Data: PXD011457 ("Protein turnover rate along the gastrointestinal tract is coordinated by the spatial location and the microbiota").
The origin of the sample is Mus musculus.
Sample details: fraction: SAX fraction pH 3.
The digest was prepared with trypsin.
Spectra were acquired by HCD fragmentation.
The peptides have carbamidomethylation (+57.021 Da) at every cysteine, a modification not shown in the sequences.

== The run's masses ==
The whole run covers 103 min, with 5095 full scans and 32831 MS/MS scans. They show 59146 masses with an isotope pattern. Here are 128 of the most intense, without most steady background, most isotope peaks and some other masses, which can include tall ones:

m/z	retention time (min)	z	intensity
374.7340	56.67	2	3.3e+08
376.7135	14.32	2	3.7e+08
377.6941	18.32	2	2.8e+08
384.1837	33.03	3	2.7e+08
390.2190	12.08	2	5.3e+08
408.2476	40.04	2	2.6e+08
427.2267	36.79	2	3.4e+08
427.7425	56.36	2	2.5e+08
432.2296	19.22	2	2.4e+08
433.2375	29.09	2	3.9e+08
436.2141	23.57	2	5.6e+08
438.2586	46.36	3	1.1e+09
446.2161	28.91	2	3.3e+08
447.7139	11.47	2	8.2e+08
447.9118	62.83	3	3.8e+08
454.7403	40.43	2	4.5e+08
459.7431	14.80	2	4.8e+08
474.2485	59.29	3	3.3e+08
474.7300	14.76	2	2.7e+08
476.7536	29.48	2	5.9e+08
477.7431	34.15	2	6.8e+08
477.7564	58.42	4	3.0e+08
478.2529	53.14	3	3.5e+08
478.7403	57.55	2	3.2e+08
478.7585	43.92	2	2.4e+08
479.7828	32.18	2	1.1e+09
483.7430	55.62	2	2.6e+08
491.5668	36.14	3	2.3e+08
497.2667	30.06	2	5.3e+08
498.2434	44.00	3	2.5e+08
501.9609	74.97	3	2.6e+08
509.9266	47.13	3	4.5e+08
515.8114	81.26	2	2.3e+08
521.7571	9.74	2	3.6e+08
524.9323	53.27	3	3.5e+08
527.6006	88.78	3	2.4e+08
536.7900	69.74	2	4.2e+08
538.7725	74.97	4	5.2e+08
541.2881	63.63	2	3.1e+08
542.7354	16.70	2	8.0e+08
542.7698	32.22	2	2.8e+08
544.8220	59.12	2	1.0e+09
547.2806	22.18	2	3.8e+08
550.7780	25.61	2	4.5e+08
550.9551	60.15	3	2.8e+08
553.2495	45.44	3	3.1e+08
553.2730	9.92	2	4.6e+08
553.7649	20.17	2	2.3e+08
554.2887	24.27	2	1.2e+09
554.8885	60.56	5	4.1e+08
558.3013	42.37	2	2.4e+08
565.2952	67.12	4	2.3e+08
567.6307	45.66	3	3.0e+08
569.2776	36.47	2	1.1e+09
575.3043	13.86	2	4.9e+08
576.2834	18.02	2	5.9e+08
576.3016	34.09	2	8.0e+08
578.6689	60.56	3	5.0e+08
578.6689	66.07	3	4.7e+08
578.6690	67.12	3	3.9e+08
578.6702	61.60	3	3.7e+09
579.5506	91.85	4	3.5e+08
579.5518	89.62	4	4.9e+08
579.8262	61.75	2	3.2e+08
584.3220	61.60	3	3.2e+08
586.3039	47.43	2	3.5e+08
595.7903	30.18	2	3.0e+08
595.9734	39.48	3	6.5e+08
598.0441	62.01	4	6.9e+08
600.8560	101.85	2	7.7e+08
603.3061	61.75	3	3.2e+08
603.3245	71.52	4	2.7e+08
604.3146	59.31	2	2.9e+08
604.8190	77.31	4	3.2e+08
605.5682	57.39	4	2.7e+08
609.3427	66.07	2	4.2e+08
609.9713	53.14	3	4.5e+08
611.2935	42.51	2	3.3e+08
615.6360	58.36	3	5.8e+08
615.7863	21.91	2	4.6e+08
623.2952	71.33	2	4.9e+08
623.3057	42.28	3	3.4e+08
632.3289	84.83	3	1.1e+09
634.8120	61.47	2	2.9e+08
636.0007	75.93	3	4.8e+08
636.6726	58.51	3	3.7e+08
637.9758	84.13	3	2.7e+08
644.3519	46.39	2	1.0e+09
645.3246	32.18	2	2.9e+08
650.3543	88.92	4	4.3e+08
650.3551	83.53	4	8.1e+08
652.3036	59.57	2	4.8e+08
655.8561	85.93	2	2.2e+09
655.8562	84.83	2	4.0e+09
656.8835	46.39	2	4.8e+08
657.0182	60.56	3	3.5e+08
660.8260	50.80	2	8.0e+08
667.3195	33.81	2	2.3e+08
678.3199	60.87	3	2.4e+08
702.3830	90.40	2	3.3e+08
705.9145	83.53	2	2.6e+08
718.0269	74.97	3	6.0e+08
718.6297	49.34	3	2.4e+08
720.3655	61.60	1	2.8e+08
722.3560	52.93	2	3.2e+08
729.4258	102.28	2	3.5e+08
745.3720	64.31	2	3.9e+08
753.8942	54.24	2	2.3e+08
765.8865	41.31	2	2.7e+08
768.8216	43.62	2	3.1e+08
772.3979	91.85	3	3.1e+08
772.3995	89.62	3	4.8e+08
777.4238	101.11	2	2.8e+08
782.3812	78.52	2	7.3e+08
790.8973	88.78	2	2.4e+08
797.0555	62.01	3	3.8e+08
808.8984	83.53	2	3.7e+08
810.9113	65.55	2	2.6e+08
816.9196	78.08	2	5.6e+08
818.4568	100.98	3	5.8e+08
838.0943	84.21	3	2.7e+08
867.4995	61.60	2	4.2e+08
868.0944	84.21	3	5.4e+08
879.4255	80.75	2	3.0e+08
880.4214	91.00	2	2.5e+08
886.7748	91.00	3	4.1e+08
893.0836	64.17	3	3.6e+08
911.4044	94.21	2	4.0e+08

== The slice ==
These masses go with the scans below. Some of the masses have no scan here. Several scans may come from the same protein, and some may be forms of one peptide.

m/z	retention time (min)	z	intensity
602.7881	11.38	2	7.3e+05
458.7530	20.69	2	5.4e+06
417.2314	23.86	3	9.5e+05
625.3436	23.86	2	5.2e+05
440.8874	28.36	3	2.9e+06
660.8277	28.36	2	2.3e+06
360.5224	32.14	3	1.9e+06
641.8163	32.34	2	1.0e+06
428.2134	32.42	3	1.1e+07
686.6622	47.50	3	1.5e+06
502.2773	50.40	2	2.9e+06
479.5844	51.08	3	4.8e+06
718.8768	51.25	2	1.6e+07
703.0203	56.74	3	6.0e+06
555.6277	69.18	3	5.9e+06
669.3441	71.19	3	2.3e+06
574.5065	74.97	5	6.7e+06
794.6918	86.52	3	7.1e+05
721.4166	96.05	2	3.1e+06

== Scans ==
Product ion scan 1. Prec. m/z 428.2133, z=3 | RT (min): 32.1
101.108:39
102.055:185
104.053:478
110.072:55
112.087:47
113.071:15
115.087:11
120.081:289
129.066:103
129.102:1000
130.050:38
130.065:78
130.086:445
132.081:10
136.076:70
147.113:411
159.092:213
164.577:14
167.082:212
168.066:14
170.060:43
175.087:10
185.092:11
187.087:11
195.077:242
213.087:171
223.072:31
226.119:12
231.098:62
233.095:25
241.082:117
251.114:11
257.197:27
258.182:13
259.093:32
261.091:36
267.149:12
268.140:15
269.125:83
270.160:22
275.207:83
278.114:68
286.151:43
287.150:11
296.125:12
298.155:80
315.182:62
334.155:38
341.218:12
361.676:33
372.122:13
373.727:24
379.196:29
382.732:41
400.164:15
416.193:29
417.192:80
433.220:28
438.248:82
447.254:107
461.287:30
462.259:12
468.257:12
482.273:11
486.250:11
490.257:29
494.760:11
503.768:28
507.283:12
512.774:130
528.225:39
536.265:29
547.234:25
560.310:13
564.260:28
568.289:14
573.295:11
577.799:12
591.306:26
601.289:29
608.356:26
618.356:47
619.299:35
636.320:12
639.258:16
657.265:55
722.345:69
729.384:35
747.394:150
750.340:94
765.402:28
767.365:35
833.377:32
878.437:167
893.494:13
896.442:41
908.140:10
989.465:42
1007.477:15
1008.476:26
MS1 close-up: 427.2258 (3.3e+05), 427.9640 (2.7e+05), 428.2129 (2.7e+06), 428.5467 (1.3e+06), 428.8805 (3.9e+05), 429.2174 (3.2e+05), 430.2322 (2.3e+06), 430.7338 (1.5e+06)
Annotated peaks:
101.11  imm(K)
102.06  a(1)
104.05  imm(M)
112.09  imm(R-17)
120.08  imm(F)
129.10  y(1)-18
130.09  y(1)-17
147.11  y(1)
159.09  imm(W)
231.10  a(2)
233.10  int. EM-28
241.08  b(2)-18
257.20  y(2)-18
258.18  y(2)-17
259.09  b(2)
261.09  int. EM
268.14  int. ER-18
275.21  y(2)
286.15  int. ER
315.18  int. WK
334.16  int. FW
372.12  b(3)-18
382.73  y(5)(2+)
417.19  int. MER
433.22  int. ERF
438.25  y(6)-18(2+)
447.25  y(6)(2+)
461.29  y(3)
490.26  int. RFW
503.77  y(7)-18(2+)
512.77  y(7)(2+)
564.26  int. MERF
568.29  y(8)-18(2+)
608.36  y(4)
618.36  int. RFWK
619.30  int. ERFW
657.27  b(5)-18
893.49  y(6)
Best hit: EEMERFWKK
Certainty: confident
Not ruled out: none found
From: Succinate dehydrogenase cytochrome b560 subunit, mitochondrial (Sdhc, Q9CZB0)

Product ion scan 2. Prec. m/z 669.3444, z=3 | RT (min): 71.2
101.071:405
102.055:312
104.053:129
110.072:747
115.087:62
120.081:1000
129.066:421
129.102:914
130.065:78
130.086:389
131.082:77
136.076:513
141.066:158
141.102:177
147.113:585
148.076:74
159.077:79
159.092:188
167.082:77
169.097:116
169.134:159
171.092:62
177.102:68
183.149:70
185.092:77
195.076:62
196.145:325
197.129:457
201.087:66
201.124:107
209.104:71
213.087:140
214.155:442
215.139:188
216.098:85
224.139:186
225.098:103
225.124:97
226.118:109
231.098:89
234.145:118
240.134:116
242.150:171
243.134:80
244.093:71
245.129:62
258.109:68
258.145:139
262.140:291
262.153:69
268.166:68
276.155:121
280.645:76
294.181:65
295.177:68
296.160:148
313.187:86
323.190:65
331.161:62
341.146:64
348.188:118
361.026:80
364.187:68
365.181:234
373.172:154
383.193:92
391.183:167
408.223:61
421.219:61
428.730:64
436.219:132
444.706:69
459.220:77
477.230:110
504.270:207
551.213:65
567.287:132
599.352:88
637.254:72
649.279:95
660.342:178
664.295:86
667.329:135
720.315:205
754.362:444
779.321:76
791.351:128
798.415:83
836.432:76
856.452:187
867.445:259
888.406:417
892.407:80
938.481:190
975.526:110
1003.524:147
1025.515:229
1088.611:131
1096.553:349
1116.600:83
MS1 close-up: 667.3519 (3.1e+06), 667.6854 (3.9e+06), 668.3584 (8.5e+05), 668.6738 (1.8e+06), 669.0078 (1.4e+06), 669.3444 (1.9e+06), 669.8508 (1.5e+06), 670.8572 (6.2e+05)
Annotated peaks:
101.07  a(2)
102.06  imm(E)
120.08  imm(F)
129.07  b(2)
129.10  y(1)-18
130.09  y(1)-17
147.11  y(1)
234.15  y(2)
240.13  int. PAA
244.09  int. AGD
258.11  b(3)
331.16  y(3)-17
341.15  b(4)-18
348.19  y(3)
428.73  b(8)(2+)
444.71  y(9)(2+)
459.22  y(4)-18
477.23  y(4)
649.28  y(6)
720.32  y(7)
791.35  y(8)
856.45  b(8)
888.41  y(9)
938.48  y(17)(2+)
975.53  a(9)
1003.52  b(9)
1088.61  a(10)
1116.60  b(10)
Best hit: GAETELVRFLPAAGDENSK with an M+2 precursor
Certainty: confident
Not ruled out: none found
From: 28S rRNA (cytosine-C(5))-methyltransferase (Nop2, Q922K7)

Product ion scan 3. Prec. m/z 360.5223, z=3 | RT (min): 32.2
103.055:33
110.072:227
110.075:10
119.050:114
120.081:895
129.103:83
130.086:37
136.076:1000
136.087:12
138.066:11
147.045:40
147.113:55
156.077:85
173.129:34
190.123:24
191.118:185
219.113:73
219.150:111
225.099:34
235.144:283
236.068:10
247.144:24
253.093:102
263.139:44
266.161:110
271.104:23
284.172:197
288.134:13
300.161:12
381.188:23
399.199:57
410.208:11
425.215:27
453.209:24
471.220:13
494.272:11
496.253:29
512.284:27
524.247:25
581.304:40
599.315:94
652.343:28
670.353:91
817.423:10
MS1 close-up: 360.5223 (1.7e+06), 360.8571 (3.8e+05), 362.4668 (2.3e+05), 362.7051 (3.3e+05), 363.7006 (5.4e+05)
Annotated peaks:
110.07  imm(H)
120.08  imm(F)
129.10  y(1)-18
130.09  y(1)-17
136.08  imm(Y)
147.11  y(1)
191.12  int. FA-28
219.11  int. FA
219.15  int. VF-28
225.10  int. DH-28
235.14  a(2)
247.14  int. VF
253.09  int. DH
263.14  b(2)
266.16  y(2)-18
284.17  y(2)
300.16  y(5)(2+)
381.19  y(3)-18
399.20  y(3)
410.21  b(3)
453.21  int. SLDH
494.27  y(4)-18
512.28  y(4)
581.30  y(5)-18
599.32  y(5)
652.34  y(6)-18
670.35  y(6)
817.42  y(7)
Best hit: YVFASLDHK
Certainty: confident
Not ruled out: none found
From: A-kinase anchor protein 13 (Akap13, E9Q394)

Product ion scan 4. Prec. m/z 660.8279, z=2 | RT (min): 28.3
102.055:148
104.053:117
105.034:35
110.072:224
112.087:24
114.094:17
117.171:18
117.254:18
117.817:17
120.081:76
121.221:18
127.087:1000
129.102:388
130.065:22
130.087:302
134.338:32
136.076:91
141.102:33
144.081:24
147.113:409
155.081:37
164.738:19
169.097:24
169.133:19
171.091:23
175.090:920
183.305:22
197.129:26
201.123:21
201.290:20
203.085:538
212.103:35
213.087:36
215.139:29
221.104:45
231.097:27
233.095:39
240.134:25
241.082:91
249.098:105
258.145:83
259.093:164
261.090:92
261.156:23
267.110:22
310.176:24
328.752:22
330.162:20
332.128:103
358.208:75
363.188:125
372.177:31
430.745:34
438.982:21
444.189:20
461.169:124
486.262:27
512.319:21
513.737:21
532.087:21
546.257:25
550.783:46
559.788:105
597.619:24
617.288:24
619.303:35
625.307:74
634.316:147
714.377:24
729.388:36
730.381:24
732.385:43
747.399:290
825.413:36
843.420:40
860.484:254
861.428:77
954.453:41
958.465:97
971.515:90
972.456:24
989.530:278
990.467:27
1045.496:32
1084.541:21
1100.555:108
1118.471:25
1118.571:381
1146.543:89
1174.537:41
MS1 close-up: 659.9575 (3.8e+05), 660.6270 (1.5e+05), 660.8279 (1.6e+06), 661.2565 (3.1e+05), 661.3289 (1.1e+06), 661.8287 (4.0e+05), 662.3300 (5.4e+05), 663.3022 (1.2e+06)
Annotated peaks:
102.06  imm(E)
104.05  imm(M)
112.09  imm(R-17)
129.10  y(1)-18
130.09  y(1)-17
147.11  y(1)
175.09  a(2)
203.09  b(2)
231.10  int. EE-28
233.10  int. ME-28
241.08  int. EE-18
258.15  y(2)-18
259.09  int. EE
261.09  int. ME
332.13  b(3)
363.19  y(3)
372.18  int. EEI
430.75  y(7)(2+)
461.17  b(4)
486.26  y(8)-18(2+)
512.32  int. EILR
550.78  y(9)-18(2+)
559.79  y(9)(2+)
617.29  y(5)-17
625.31  y(10)(2+)
634.32  y(5)
729.39  y(6)-18
747.40  y(6)
860.48  y(7)
958.47  b(8)
971.52  y(8)-18
989.53  y(8)
1045.50  b(9)
1100.56  y(9)-18
1118.57  y(9)
1146.54  a(10)
1174.54  b(10)
Best hit: AMEEILRDSEK
Certainty: confident
Not ruled out: none found
From: Rab GTPase-activating protein 1-like (Rabgap1l, A6H6A9)

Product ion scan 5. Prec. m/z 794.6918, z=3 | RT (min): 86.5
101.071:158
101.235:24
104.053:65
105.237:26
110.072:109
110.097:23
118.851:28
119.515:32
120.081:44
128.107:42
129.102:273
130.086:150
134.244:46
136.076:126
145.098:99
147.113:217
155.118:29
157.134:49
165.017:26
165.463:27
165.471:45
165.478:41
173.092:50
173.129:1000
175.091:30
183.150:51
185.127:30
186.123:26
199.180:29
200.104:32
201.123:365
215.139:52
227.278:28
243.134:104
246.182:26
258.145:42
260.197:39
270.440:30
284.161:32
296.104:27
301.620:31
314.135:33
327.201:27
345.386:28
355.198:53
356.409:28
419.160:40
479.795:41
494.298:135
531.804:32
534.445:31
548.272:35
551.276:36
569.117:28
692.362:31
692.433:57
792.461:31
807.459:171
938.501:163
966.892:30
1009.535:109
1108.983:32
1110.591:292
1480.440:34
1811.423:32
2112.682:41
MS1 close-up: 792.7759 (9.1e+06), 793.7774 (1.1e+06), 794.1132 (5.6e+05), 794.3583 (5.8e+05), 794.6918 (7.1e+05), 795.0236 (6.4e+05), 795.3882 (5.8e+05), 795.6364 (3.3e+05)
Annotated peaks: none made
Best hit: unknown

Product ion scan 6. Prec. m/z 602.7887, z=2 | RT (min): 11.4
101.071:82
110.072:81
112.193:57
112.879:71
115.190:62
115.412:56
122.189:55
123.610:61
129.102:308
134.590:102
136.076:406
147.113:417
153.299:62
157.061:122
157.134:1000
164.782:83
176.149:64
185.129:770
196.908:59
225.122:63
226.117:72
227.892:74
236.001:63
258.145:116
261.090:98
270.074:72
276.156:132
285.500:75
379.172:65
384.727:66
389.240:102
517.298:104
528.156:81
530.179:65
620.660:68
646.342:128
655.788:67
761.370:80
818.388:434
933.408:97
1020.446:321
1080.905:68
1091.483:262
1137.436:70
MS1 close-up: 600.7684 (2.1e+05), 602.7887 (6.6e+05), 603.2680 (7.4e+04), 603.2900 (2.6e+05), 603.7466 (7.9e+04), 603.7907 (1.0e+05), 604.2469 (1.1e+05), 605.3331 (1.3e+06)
Annotated peaks:
101.07  imm(Q)
129.10  y(1)-18
147.11  y(1)
157.13  a(2)
185.13  b(2)
258.15  y(2)-18
276.16  y(2)
389.24  y(3)
517.30  y(4)
646.34  y(5)
761.37  y(6)
818.39  y(7)
933.41  y(8)
1020.45  y(9)
1091.48  y(10)
Best hit: IASN[Deamidated]GDEQLEK
Certainty: confident
Not ruled out: none found
From: Rab GTPase-activating protein 1-like (Rabgap1l, A6H6A9)

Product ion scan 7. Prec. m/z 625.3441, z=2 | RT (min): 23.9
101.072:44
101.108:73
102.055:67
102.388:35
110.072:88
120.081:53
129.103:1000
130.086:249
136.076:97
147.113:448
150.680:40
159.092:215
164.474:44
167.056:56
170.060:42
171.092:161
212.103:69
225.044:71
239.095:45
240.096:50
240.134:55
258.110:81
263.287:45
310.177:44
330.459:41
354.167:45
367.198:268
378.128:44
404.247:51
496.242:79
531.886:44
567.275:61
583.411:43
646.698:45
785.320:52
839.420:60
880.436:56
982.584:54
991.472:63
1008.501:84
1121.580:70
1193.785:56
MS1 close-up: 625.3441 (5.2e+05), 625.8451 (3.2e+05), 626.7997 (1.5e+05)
Annotated peaks:
101.07  imm(Q)
101.11  a(1)
102.06  imm(E)
129.10  y(1)-18
130.09  y(1)-17
136.08  imm(Y)
147.11  y(1)
240.10  int. AEG-18
258.11  int. AEG
310.18  y(2)
367.20  y(3)
496.24  y(4)
567.28  y(5)
880.44  y(8)
991.47  y(9)-17
1008.50  y(9)
1121.58  y(10)
Best hit: KLQELAAEGYK
Certainty: confident
Not ruled out: none found
From: Bifunctional polynucleotide phosphatase/kinase (Pnkp, Q9JLV6)

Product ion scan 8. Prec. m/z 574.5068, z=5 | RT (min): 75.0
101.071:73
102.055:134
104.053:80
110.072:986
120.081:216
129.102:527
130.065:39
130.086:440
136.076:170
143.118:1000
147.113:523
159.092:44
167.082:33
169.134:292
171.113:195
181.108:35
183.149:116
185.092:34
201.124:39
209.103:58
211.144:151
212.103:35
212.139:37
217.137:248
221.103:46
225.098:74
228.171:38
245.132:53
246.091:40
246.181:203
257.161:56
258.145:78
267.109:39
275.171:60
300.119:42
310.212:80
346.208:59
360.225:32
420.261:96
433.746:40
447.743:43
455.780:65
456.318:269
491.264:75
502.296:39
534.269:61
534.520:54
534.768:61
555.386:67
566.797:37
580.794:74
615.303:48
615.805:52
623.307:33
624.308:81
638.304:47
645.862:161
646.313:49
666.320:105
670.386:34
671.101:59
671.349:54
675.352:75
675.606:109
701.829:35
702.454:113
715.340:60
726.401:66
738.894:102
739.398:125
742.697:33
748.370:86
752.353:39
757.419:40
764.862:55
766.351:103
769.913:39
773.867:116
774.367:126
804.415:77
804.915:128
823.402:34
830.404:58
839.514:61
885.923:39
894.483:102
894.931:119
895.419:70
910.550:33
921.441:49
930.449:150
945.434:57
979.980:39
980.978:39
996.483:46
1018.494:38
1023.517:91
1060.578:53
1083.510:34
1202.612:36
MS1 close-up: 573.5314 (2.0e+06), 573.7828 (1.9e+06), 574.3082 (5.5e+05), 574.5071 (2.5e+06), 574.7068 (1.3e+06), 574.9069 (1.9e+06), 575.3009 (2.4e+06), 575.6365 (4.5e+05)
Annotated peaks:
102.06  imm(E)
110.07  imm(H)
120.08  imm(F)
129.10  y(1)-18
130.09  y(1)-17
143.12  a(2)
147.11  y(1)
167.08  int. SP-18
171.11  b(2)
181.11  int. AH-28
183.15  int. PL-28
185.09  int. SP
201.12  int. SL
209.10  int. AH
211.14  int. PL
225.10  int. SH
228.17  y(2)-18
246.18  y(2)
267.11  int. HE
300.12  int. PSD
310.21  int. VPL
420.26  y(7)(2+)
455.78  y(8)(2+)
456.32  y(4)
555.39  y(5)
702.45  y(6)
726.40  y(13)(2+)
769.91  y(14)(2+)
839.51  y(7)
910.55  y(8)
979.98  b(18)(2+)
Best hit: AVESLRAISHEHSPSDLEAHFVPLVK
Certainty: probable
Not ruled out: none found
From: Serine/threonine-protein phosphatase 2A 65 kDa regulatory subunit A alpha isoform (Ppp2r1a, Q76MZ3)

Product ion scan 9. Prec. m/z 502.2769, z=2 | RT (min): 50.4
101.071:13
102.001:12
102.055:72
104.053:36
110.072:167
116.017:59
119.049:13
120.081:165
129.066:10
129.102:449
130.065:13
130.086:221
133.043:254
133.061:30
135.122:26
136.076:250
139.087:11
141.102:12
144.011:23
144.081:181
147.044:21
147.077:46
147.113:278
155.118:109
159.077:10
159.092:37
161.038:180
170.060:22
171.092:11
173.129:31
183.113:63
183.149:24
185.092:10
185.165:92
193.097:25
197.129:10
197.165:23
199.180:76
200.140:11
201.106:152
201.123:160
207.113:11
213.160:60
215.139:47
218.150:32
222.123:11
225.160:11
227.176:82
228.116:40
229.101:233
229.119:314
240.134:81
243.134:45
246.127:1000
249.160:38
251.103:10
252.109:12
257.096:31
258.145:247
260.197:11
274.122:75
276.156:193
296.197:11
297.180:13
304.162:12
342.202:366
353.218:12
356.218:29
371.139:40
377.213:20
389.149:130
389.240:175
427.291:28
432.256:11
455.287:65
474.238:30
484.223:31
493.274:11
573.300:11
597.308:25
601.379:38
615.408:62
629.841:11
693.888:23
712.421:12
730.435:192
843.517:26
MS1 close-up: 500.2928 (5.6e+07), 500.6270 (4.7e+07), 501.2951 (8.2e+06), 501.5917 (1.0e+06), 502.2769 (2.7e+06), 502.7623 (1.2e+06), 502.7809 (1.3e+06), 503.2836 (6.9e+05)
Annotated peaks:
102.06  imm(E)
129.10  y(1)-18
130.09  y(1)-17
133.04  a(1)
147.11  y(1)
199.18  int. IL-28
201.12  int. ID-28
215.14  int. IE-28
227.18  int. IL
229.12  int. ID
243.13  int. IE
246.13  a(2)
258.15  y(2)-18
274.12  b(2)
276.16  y(2)
342.20  int. IDI
356.22  int. LIE
371.14  b(3)-18
389.15  b(3)
389.24  y(3)
455.29  int. IDIL
484.22  b(4)-18
493.27  prec-18(2+)
597.31  b(5)-18
615.41  y(5)
712.42  y(6)-18
730.44  y(6)
843.52  y(7)
Best hit: CIDILIEK
Certainty: confident
Not ruled out: none found
From: Cullin-1 (Cul1, Q9WTX6)

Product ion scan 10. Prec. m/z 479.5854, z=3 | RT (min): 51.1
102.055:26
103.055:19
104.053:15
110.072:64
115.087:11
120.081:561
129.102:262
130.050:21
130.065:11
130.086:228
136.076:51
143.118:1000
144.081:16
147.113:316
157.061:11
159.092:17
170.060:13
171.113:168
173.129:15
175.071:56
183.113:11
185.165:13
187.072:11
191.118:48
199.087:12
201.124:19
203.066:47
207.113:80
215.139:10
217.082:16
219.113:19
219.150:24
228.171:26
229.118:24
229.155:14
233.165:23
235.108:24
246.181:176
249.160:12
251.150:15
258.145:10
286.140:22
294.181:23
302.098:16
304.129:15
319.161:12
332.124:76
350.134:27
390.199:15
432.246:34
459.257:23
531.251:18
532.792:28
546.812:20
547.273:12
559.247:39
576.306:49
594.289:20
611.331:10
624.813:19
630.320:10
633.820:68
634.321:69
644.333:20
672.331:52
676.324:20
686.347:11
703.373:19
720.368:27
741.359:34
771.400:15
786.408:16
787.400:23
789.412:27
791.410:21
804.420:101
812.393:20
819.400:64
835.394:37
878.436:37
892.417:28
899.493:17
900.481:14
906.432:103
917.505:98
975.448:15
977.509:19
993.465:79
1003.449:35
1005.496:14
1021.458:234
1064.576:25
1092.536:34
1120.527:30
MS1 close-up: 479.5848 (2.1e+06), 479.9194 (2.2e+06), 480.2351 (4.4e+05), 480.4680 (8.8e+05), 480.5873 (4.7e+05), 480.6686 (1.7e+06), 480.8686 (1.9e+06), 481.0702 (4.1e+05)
Annotated peaks:
102.06  imm(E)
120.08  imm(F)
129.10  y(1)-18
130.09  y(1)-17
143.12  a(2)
147.11  y(1)
171.11  b(2)
175.07  int. DS-28
187.07  int. GE
201.12  int. LD-28
203.07  int. DS
207.11  int. SF-28
215.14  int. LT
228.17  y(2)-18
229.12  int. LD
229.16  y(2)-17
235.11  int. SF
246.18  y(2)
258.15  a(3)
286.14  b(3)
302.10  int. DGE
332.12  int. DSF-18
350.13  int. DSF
432.25  y(4)
459.26  y(8)(2+)
532.79  y(9)(2+)
547.27  y(5)
576.31  y(10)(2+)
624.81  y(11)-18(2+)
633.82  y(11)(2+)
634.32  y(11)(2+) M+1
686.35  y(6)-17
703.37  y(6)
786.41  y(7)-18
787.40  y(7)-17
804.42  y(7)
899.49  y(8)-18
900.48  y(8)-17
917.51  y(8)
977.51  a(9)
1005.50  b(9)
1064.58  y(9)
Best hit: GLDSFLTRDGEVK
Certainty: confident
Not ruled out: none found
From: Serine/threonine-protein phosphatase 1 regulatory subunit 10 (Ppp1r10, Q80W00)

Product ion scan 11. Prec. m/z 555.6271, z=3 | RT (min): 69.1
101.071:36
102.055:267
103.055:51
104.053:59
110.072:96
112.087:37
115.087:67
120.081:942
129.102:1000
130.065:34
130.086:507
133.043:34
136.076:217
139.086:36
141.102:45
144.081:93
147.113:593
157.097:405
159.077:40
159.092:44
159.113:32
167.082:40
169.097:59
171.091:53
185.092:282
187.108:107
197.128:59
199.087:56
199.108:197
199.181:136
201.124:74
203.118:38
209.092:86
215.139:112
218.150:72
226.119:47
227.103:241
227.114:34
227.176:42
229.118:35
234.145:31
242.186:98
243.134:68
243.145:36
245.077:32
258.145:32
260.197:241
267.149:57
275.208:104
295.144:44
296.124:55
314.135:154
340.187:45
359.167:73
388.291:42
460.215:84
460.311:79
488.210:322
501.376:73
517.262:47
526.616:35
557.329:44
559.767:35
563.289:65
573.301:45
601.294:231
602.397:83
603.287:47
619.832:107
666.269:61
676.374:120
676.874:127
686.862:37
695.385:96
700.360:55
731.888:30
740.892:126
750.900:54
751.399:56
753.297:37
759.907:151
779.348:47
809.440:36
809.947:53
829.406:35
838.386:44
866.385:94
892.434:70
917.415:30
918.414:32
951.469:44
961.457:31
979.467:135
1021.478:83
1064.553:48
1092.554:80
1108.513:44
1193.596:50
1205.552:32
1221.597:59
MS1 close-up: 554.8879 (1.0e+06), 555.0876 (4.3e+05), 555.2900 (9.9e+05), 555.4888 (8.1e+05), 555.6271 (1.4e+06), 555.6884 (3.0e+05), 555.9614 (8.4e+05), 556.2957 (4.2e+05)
Annotated peaks:
102.06  imm(E)
112.09  imm(R-17)
129.10  y(1)-18
130.09  y(1)-17
133.04  imm(C(cam))
136.08  imm(Y)
147.11  y(1)
157.10  a(2)
167.08  b(2)-18
185.09  b(2)
242.19  y(2)-18
260.20  y(2)
296.12  b(3)-18
314.14  b(3)
340.19  int. PEL
460.31  y(4)
526.62  y(13)(3+)
557.33  y(5)-18
563.29  y(9)(2+)
603.29  b(10)(2+)
619.83  y(10)(2+)
676.37  y(11)(2+)
676.87  y(11)(2+) M+1
731.89  y(12)-18(2+)
740.89  y(12)(2+)
1205.55  b(10)
Best hit: SPELLARYCDSLLK
Certainty: confident
Not ruled out: none found
From: Cullin-1 (Cul1, Q9WTX6)

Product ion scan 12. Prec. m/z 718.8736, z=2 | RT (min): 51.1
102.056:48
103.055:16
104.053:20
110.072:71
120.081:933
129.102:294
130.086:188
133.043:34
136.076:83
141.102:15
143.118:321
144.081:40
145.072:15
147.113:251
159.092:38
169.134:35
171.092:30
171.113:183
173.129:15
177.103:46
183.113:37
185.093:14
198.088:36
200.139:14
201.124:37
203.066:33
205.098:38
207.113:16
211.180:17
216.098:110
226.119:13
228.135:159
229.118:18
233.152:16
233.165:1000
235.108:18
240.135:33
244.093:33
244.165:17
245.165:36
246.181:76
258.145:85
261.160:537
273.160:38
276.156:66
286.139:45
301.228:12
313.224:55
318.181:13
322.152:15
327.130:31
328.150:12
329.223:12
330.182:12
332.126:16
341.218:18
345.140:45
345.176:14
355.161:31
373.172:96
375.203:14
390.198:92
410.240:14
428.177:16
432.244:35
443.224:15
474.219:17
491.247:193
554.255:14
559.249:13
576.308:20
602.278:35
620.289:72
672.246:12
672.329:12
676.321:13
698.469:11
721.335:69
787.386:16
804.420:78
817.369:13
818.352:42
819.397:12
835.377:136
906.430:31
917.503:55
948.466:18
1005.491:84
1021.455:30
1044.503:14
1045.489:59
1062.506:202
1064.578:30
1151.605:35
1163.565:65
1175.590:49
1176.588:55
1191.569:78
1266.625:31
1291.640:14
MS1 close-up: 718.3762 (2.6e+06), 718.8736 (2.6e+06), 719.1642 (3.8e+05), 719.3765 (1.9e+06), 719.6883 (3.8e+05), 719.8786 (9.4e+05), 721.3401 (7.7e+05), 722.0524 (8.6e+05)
The same neutral mass as scan 10, at another charge and at about the same time. The peaks in common include that scan's b(9), y(1), y(2), y(4), y(7), y(8), y(9) and y(10)(2+).
Annotated peaks:
102.06  imm(E)
120.08  imm(F)
129.10  y(1)-18
130.09  y(1)-17
143.12  a(2)
147.11  y(1)
171.11  b(2)
246.18  y(2)
258.15  a(3)
286.14  b(3)
345.18  a(4)
355.16  b(4)-18
373.17  b(4)
432.24  y(4)
576.31  y(10)(2+)
804.42  y(7)
917.50  y(8)
1005.49  b(9)
1044.50  b(10)-18
1045.49  b(10)-17
1064.58  y(9)
1151.61  y(10)
1163.57  a(11)
1191.57  b(11)
1266.63  y(11)
Best hit: GLDSFLTRDGEVK
Certainty: confident
Not ruled out: none found
From: Serine/threonine-protein phosphatase 1 regulatory subunit 10 (Ppp1r10, Q80W00)
Looks chimeric with: LFIGGLNTETNEK, charge 2, m/z 718.38; its peaks: b(2) 261.16, y(2) 276.16, y(3) 390.20, y(4) 491.25, y(5) 620.29, y(6) 721.34, y(7) 835.38, y(8) 948.47, y(10) 1062.51, y(11) 1175.59

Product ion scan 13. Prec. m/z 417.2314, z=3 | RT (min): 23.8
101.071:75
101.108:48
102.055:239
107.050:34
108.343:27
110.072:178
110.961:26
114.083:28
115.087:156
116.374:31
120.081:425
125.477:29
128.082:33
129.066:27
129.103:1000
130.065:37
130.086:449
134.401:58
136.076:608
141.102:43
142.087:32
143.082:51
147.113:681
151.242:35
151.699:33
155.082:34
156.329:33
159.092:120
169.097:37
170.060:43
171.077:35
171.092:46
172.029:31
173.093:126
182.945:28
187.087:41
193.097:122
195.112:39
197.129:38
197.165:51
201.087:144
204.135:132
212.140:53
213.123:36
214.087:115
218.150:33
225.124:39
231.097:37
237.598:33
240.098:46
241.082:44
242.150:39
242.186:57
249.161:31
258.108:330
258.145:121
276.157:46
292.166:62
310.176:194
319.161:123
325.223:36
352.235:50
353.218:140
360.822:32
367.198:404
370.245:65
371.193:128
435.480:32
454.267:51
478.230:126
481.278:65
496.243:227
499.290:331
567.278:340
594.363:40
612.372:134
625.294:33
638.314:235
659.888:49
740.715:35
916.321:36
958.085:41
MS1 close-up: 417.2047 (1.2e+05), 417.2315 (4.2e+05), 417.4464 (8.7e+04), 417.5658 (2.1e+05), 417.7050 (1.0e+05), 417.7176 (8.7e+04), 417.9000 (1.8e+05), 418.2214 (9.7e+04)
The same neutral mass as scan 7, in a different charge state and at about the same time. Recurring here: that scan's y(1), y(2), y(3), y(4) and y(5).
Annotated peaks:
101.07  imm(Q)
101.11  a(1)
102.06  imm(E)
115.09  int. AA-28
129.10  y(1)-18
130.09  y(1)-17
136.08  imm(Y)
143.08  int. AA
147.11  y(1)
173.09  int. AE-28
201.09  int. AE
240.10  int. QE-18
242.15  int. LQ
242.19  b(2)
258.11  int. QE
292.17  y(2)-18
310.18  y(2)
352.24  b(3)-18
353.22  b(3)-17
367.20  y(3)
370.25  b(3)
371.19  int. LQE
478.23  y(4)-18
481.28  b(4)-18
496.24  y(4)
499.29  b(4)
567.28  y(5)
594.36  b(5)-18
612.37  b(5)
638.31  y(6)
Best hit: KLQELAAEGYK
Certainty: confident
Not ruled out: none found
From: Bifunctional polynucleotide phosphatase/kinase (Pnkp, Q9JLV6)

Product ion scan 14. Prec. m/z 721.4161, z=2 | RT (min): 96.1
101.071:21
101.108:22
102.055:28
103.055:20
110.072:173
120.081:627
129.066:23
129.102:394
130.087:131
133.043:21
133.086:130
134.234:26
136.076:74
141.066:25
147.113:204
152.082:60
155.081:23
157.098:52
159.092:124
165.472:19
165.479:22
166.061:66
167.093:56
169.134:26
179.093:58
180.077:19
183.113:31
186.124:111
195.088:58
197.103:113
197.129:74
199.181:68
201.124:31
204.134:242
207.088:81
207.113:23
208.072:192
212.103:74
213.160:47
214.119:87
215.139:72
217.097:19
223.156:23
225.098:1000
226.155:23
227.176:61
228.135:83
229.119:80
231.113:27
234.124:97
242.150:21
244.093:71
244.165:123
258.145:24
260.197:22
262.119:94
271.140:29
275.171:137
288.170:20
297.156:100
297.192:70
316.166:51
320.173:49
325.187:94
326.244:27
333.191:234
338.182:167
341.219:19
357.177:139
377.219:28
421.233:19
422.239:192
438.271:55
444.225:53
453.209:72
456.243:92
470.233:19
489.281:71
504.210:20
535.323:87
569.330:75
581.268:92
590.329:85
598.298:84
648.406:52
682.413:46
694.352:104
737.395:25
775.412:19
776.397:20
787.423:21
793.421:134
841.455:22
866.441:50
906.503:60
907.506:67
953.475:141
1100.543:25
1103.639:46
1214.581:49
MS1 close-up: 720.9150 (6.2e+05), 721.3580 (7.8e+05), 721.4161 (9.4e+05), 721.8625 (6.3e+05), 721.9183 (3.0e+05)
Annotated peaks:
101.07  imm(Q)
101.11  imm(K)
110.07  imm(H)
120.08  imm(F)
129.10  y(1)-18
130.09  y(1)-17
147.11  y(1)
186.12  y(2)-18
197.10  a(2)
199.18  int. LI-28
201.12  int. ID-28
204.13  y(2)
207.09  b(2)-18
213.16  int. LV
225.10  b(2)
227.18  int. LI
229.12  int. ID
242.15  int. QL
244.09  int. DQ
258.15  y(3)-17
275.17  y(3)
320.17  b(3)-18
326.24  int. LVL
338.18  b(3)
341.22  int. QLV
357.18  int. IDQ
422.24  y(4)
453.21  b(4)
456.24  int. DQLV
535.32  y(5)
581.27  b(5)
648.41  y(6)
694.35  b(6)
775.41  b(7)-18
776.40  b(7)-17
793.42  b(7)
906.50  b(8)
907.51  b(8) M+1
1103.64  y(10)
Best hit: SHIDQLVLIFAGK with an M+1 precursor
Certainty: probable
Not ruled out: none found
From: Ubiquilin-1 (Ubqln1, Q8R317)
Looks chimeric with: AGVNFSEFTGVWK, charge 2, m/z 721.36; its peaks: b(2) 129.07, b(3) 228.14, y(2) 333.19, y(4) 489.28, y(5) 590.33, y(6) 737.40, y(7) 866.44, y(8) 953.48, y(9) 1100.54, y(10) 1214.58

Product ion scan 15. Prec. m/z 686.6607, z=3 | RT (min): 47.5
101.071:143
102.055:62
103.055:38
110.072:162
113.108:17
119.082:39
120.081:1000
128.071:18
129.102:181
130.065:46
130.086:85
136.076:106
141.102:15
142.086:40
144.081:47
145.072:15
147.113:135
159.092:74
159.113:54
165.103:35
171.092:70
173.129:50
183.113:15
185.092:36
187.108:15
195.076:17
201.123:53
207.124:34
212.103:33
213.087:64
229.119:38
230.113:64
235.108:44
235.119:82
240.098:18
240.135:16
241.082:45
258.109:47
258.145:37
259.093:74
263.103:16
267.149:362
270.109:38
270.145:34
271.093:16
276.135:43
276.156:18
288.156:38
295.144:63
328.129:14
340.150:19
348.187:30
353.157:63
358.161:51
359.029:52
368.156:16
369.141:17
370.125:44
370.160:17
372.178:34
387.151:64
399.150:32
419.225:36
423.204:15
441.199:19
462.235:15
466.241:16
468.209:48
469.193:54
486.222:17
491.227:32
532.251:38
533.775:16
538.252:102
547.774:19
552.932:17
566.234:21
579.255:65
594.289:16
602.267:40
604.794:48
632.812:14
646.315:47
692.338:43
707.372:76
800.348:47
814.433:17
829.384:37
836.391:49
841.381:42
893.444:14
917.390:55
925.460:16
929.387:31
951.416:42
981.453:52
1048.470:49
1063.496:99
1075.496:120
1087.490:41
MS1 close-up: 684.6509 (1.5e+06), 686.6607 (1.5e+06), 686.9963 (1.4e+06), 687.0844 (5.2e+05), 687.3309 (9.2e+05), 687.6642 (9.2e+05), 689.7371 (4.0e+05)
Annotated peaks: none made
Best hit: unidentified

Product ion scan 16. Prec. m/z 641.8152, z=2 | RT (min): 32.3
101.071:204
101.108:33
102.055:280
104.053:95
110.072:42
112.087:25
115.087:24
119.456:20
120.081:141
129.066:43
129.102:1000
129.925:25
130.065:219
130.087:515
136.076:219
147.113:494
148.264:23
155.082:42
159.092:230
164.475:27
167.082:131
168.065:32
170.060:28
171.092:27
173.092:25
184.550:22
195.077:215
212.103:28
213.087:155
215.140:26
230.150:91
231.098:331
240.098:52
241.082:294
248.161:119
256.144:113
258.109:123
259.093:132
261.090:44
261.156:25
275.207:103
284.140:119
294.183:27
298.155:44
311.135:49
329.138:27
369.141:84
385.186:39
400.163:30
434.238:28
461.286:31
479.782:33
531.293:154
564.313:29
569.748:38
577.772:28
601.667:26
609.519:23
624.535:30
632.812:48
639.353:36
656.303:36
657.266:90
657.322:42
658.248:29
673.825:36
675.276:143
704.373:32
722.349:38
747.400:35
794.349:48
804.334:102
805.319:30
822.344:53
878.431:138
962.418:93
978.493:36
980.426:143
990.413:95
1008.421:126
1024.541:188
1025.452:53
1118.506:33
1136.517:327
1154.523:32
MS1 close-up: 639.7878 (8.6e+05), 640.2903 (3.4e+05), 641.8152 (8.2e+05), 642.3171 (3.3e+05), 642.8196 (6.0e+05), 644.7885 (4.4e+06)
The same neutral mass as scan 1, at another charge and at about the same time. The peaks in common include that scan's b(2), y(1), y(2) and y(3).
Annotated peaks:
101.11  imm(K)
102.06  a(1)
104.05  imm(M)
112.09  imm(R-17)
120.08  imm(F)
129.10  y(1)-18
130.09  y(1)-17
147.11  y(1)
159.09  imm(W)
231.10  a(2)
241.08  b(2)-18
259.09  b(2)
261.09  int. EM
275.21  y(2)
329.14  b(5)-18(2+)
461.29  y(3)
632.81  prec-18(2+)
657.27  b(5)-18
658.25  b(5)-17
675.28  b(5)
794.35  a(6)
804.33  b(6)-18
805.32  b(6)-17
822.34  b(6)
980.43  a(7)
990.41  b(7)-18
1008.42  b(7)
1024.54  y(7)
1118.51  b(8)-18
1136.52  b(8)
Best hit: EEMERFWKK
Certainty: confident
Not ruled out: none found
From: Succinate dehydrogenase cytochrome b560 subunit, mitochondrial (Sdhc, Q9CZB0)

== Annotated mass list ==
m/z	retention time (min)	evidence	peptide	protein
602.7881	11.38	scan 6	IASN[Deamidated]GDEQLEK	Rabgap1l
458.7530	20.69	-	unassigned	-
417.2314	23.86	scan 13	KLQELAAEGYK	Pnkp
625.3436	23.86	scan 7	KLQELAAEGYK	Pnkp
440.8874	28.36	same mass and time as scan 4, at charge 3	AMEEILRDSEK	Rabgap1l
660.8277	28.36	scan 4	AMEEILRDSEK	Rabgap1l
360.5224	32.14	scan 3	YVFASLDHK	Akap13
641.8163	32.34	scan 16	EEMERFWKK	Sdhc
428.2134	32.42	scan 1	EEMERFWKK	Sdhc
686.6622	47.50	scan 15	unassigned	-
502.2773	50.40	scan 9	CIDILIEK	Cul1
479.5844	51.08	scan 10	GLDSFLTRDGEVK	Ppp1r10
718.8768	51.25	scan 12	GLDSFLTRDGEVK	Ppp1r10
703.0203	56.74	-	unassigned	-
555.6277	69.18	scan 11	SPELLARYCDSLLK	Cul1
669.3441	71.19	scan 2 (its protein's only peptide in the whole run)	GAETELVRFLPAAGDENSK with an M+2 precursor	Nop2 (rests on one peptide)
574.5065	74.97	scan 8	AVESLRAISHEHSPSDLEAHFVPLVK	Ppp2r1a
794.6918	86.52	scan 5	unassigned	-
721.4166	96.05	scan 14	SHIDQLVLIFAGK with an M+1 precursor	Ubqln1

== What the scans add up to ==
- Scans 4 and 6: 2 peptides of Rab GTPase-activating protein 1-like (Rabgap1l, A6H6A9). These scans cover residues 47-68 of its 815 residues.
- Scans 9 and 11: 2 peptides of Cullin-1 (Cul1, Q9WTX6). These scans cover residues 418-431 and 752-759 of its 776 residues.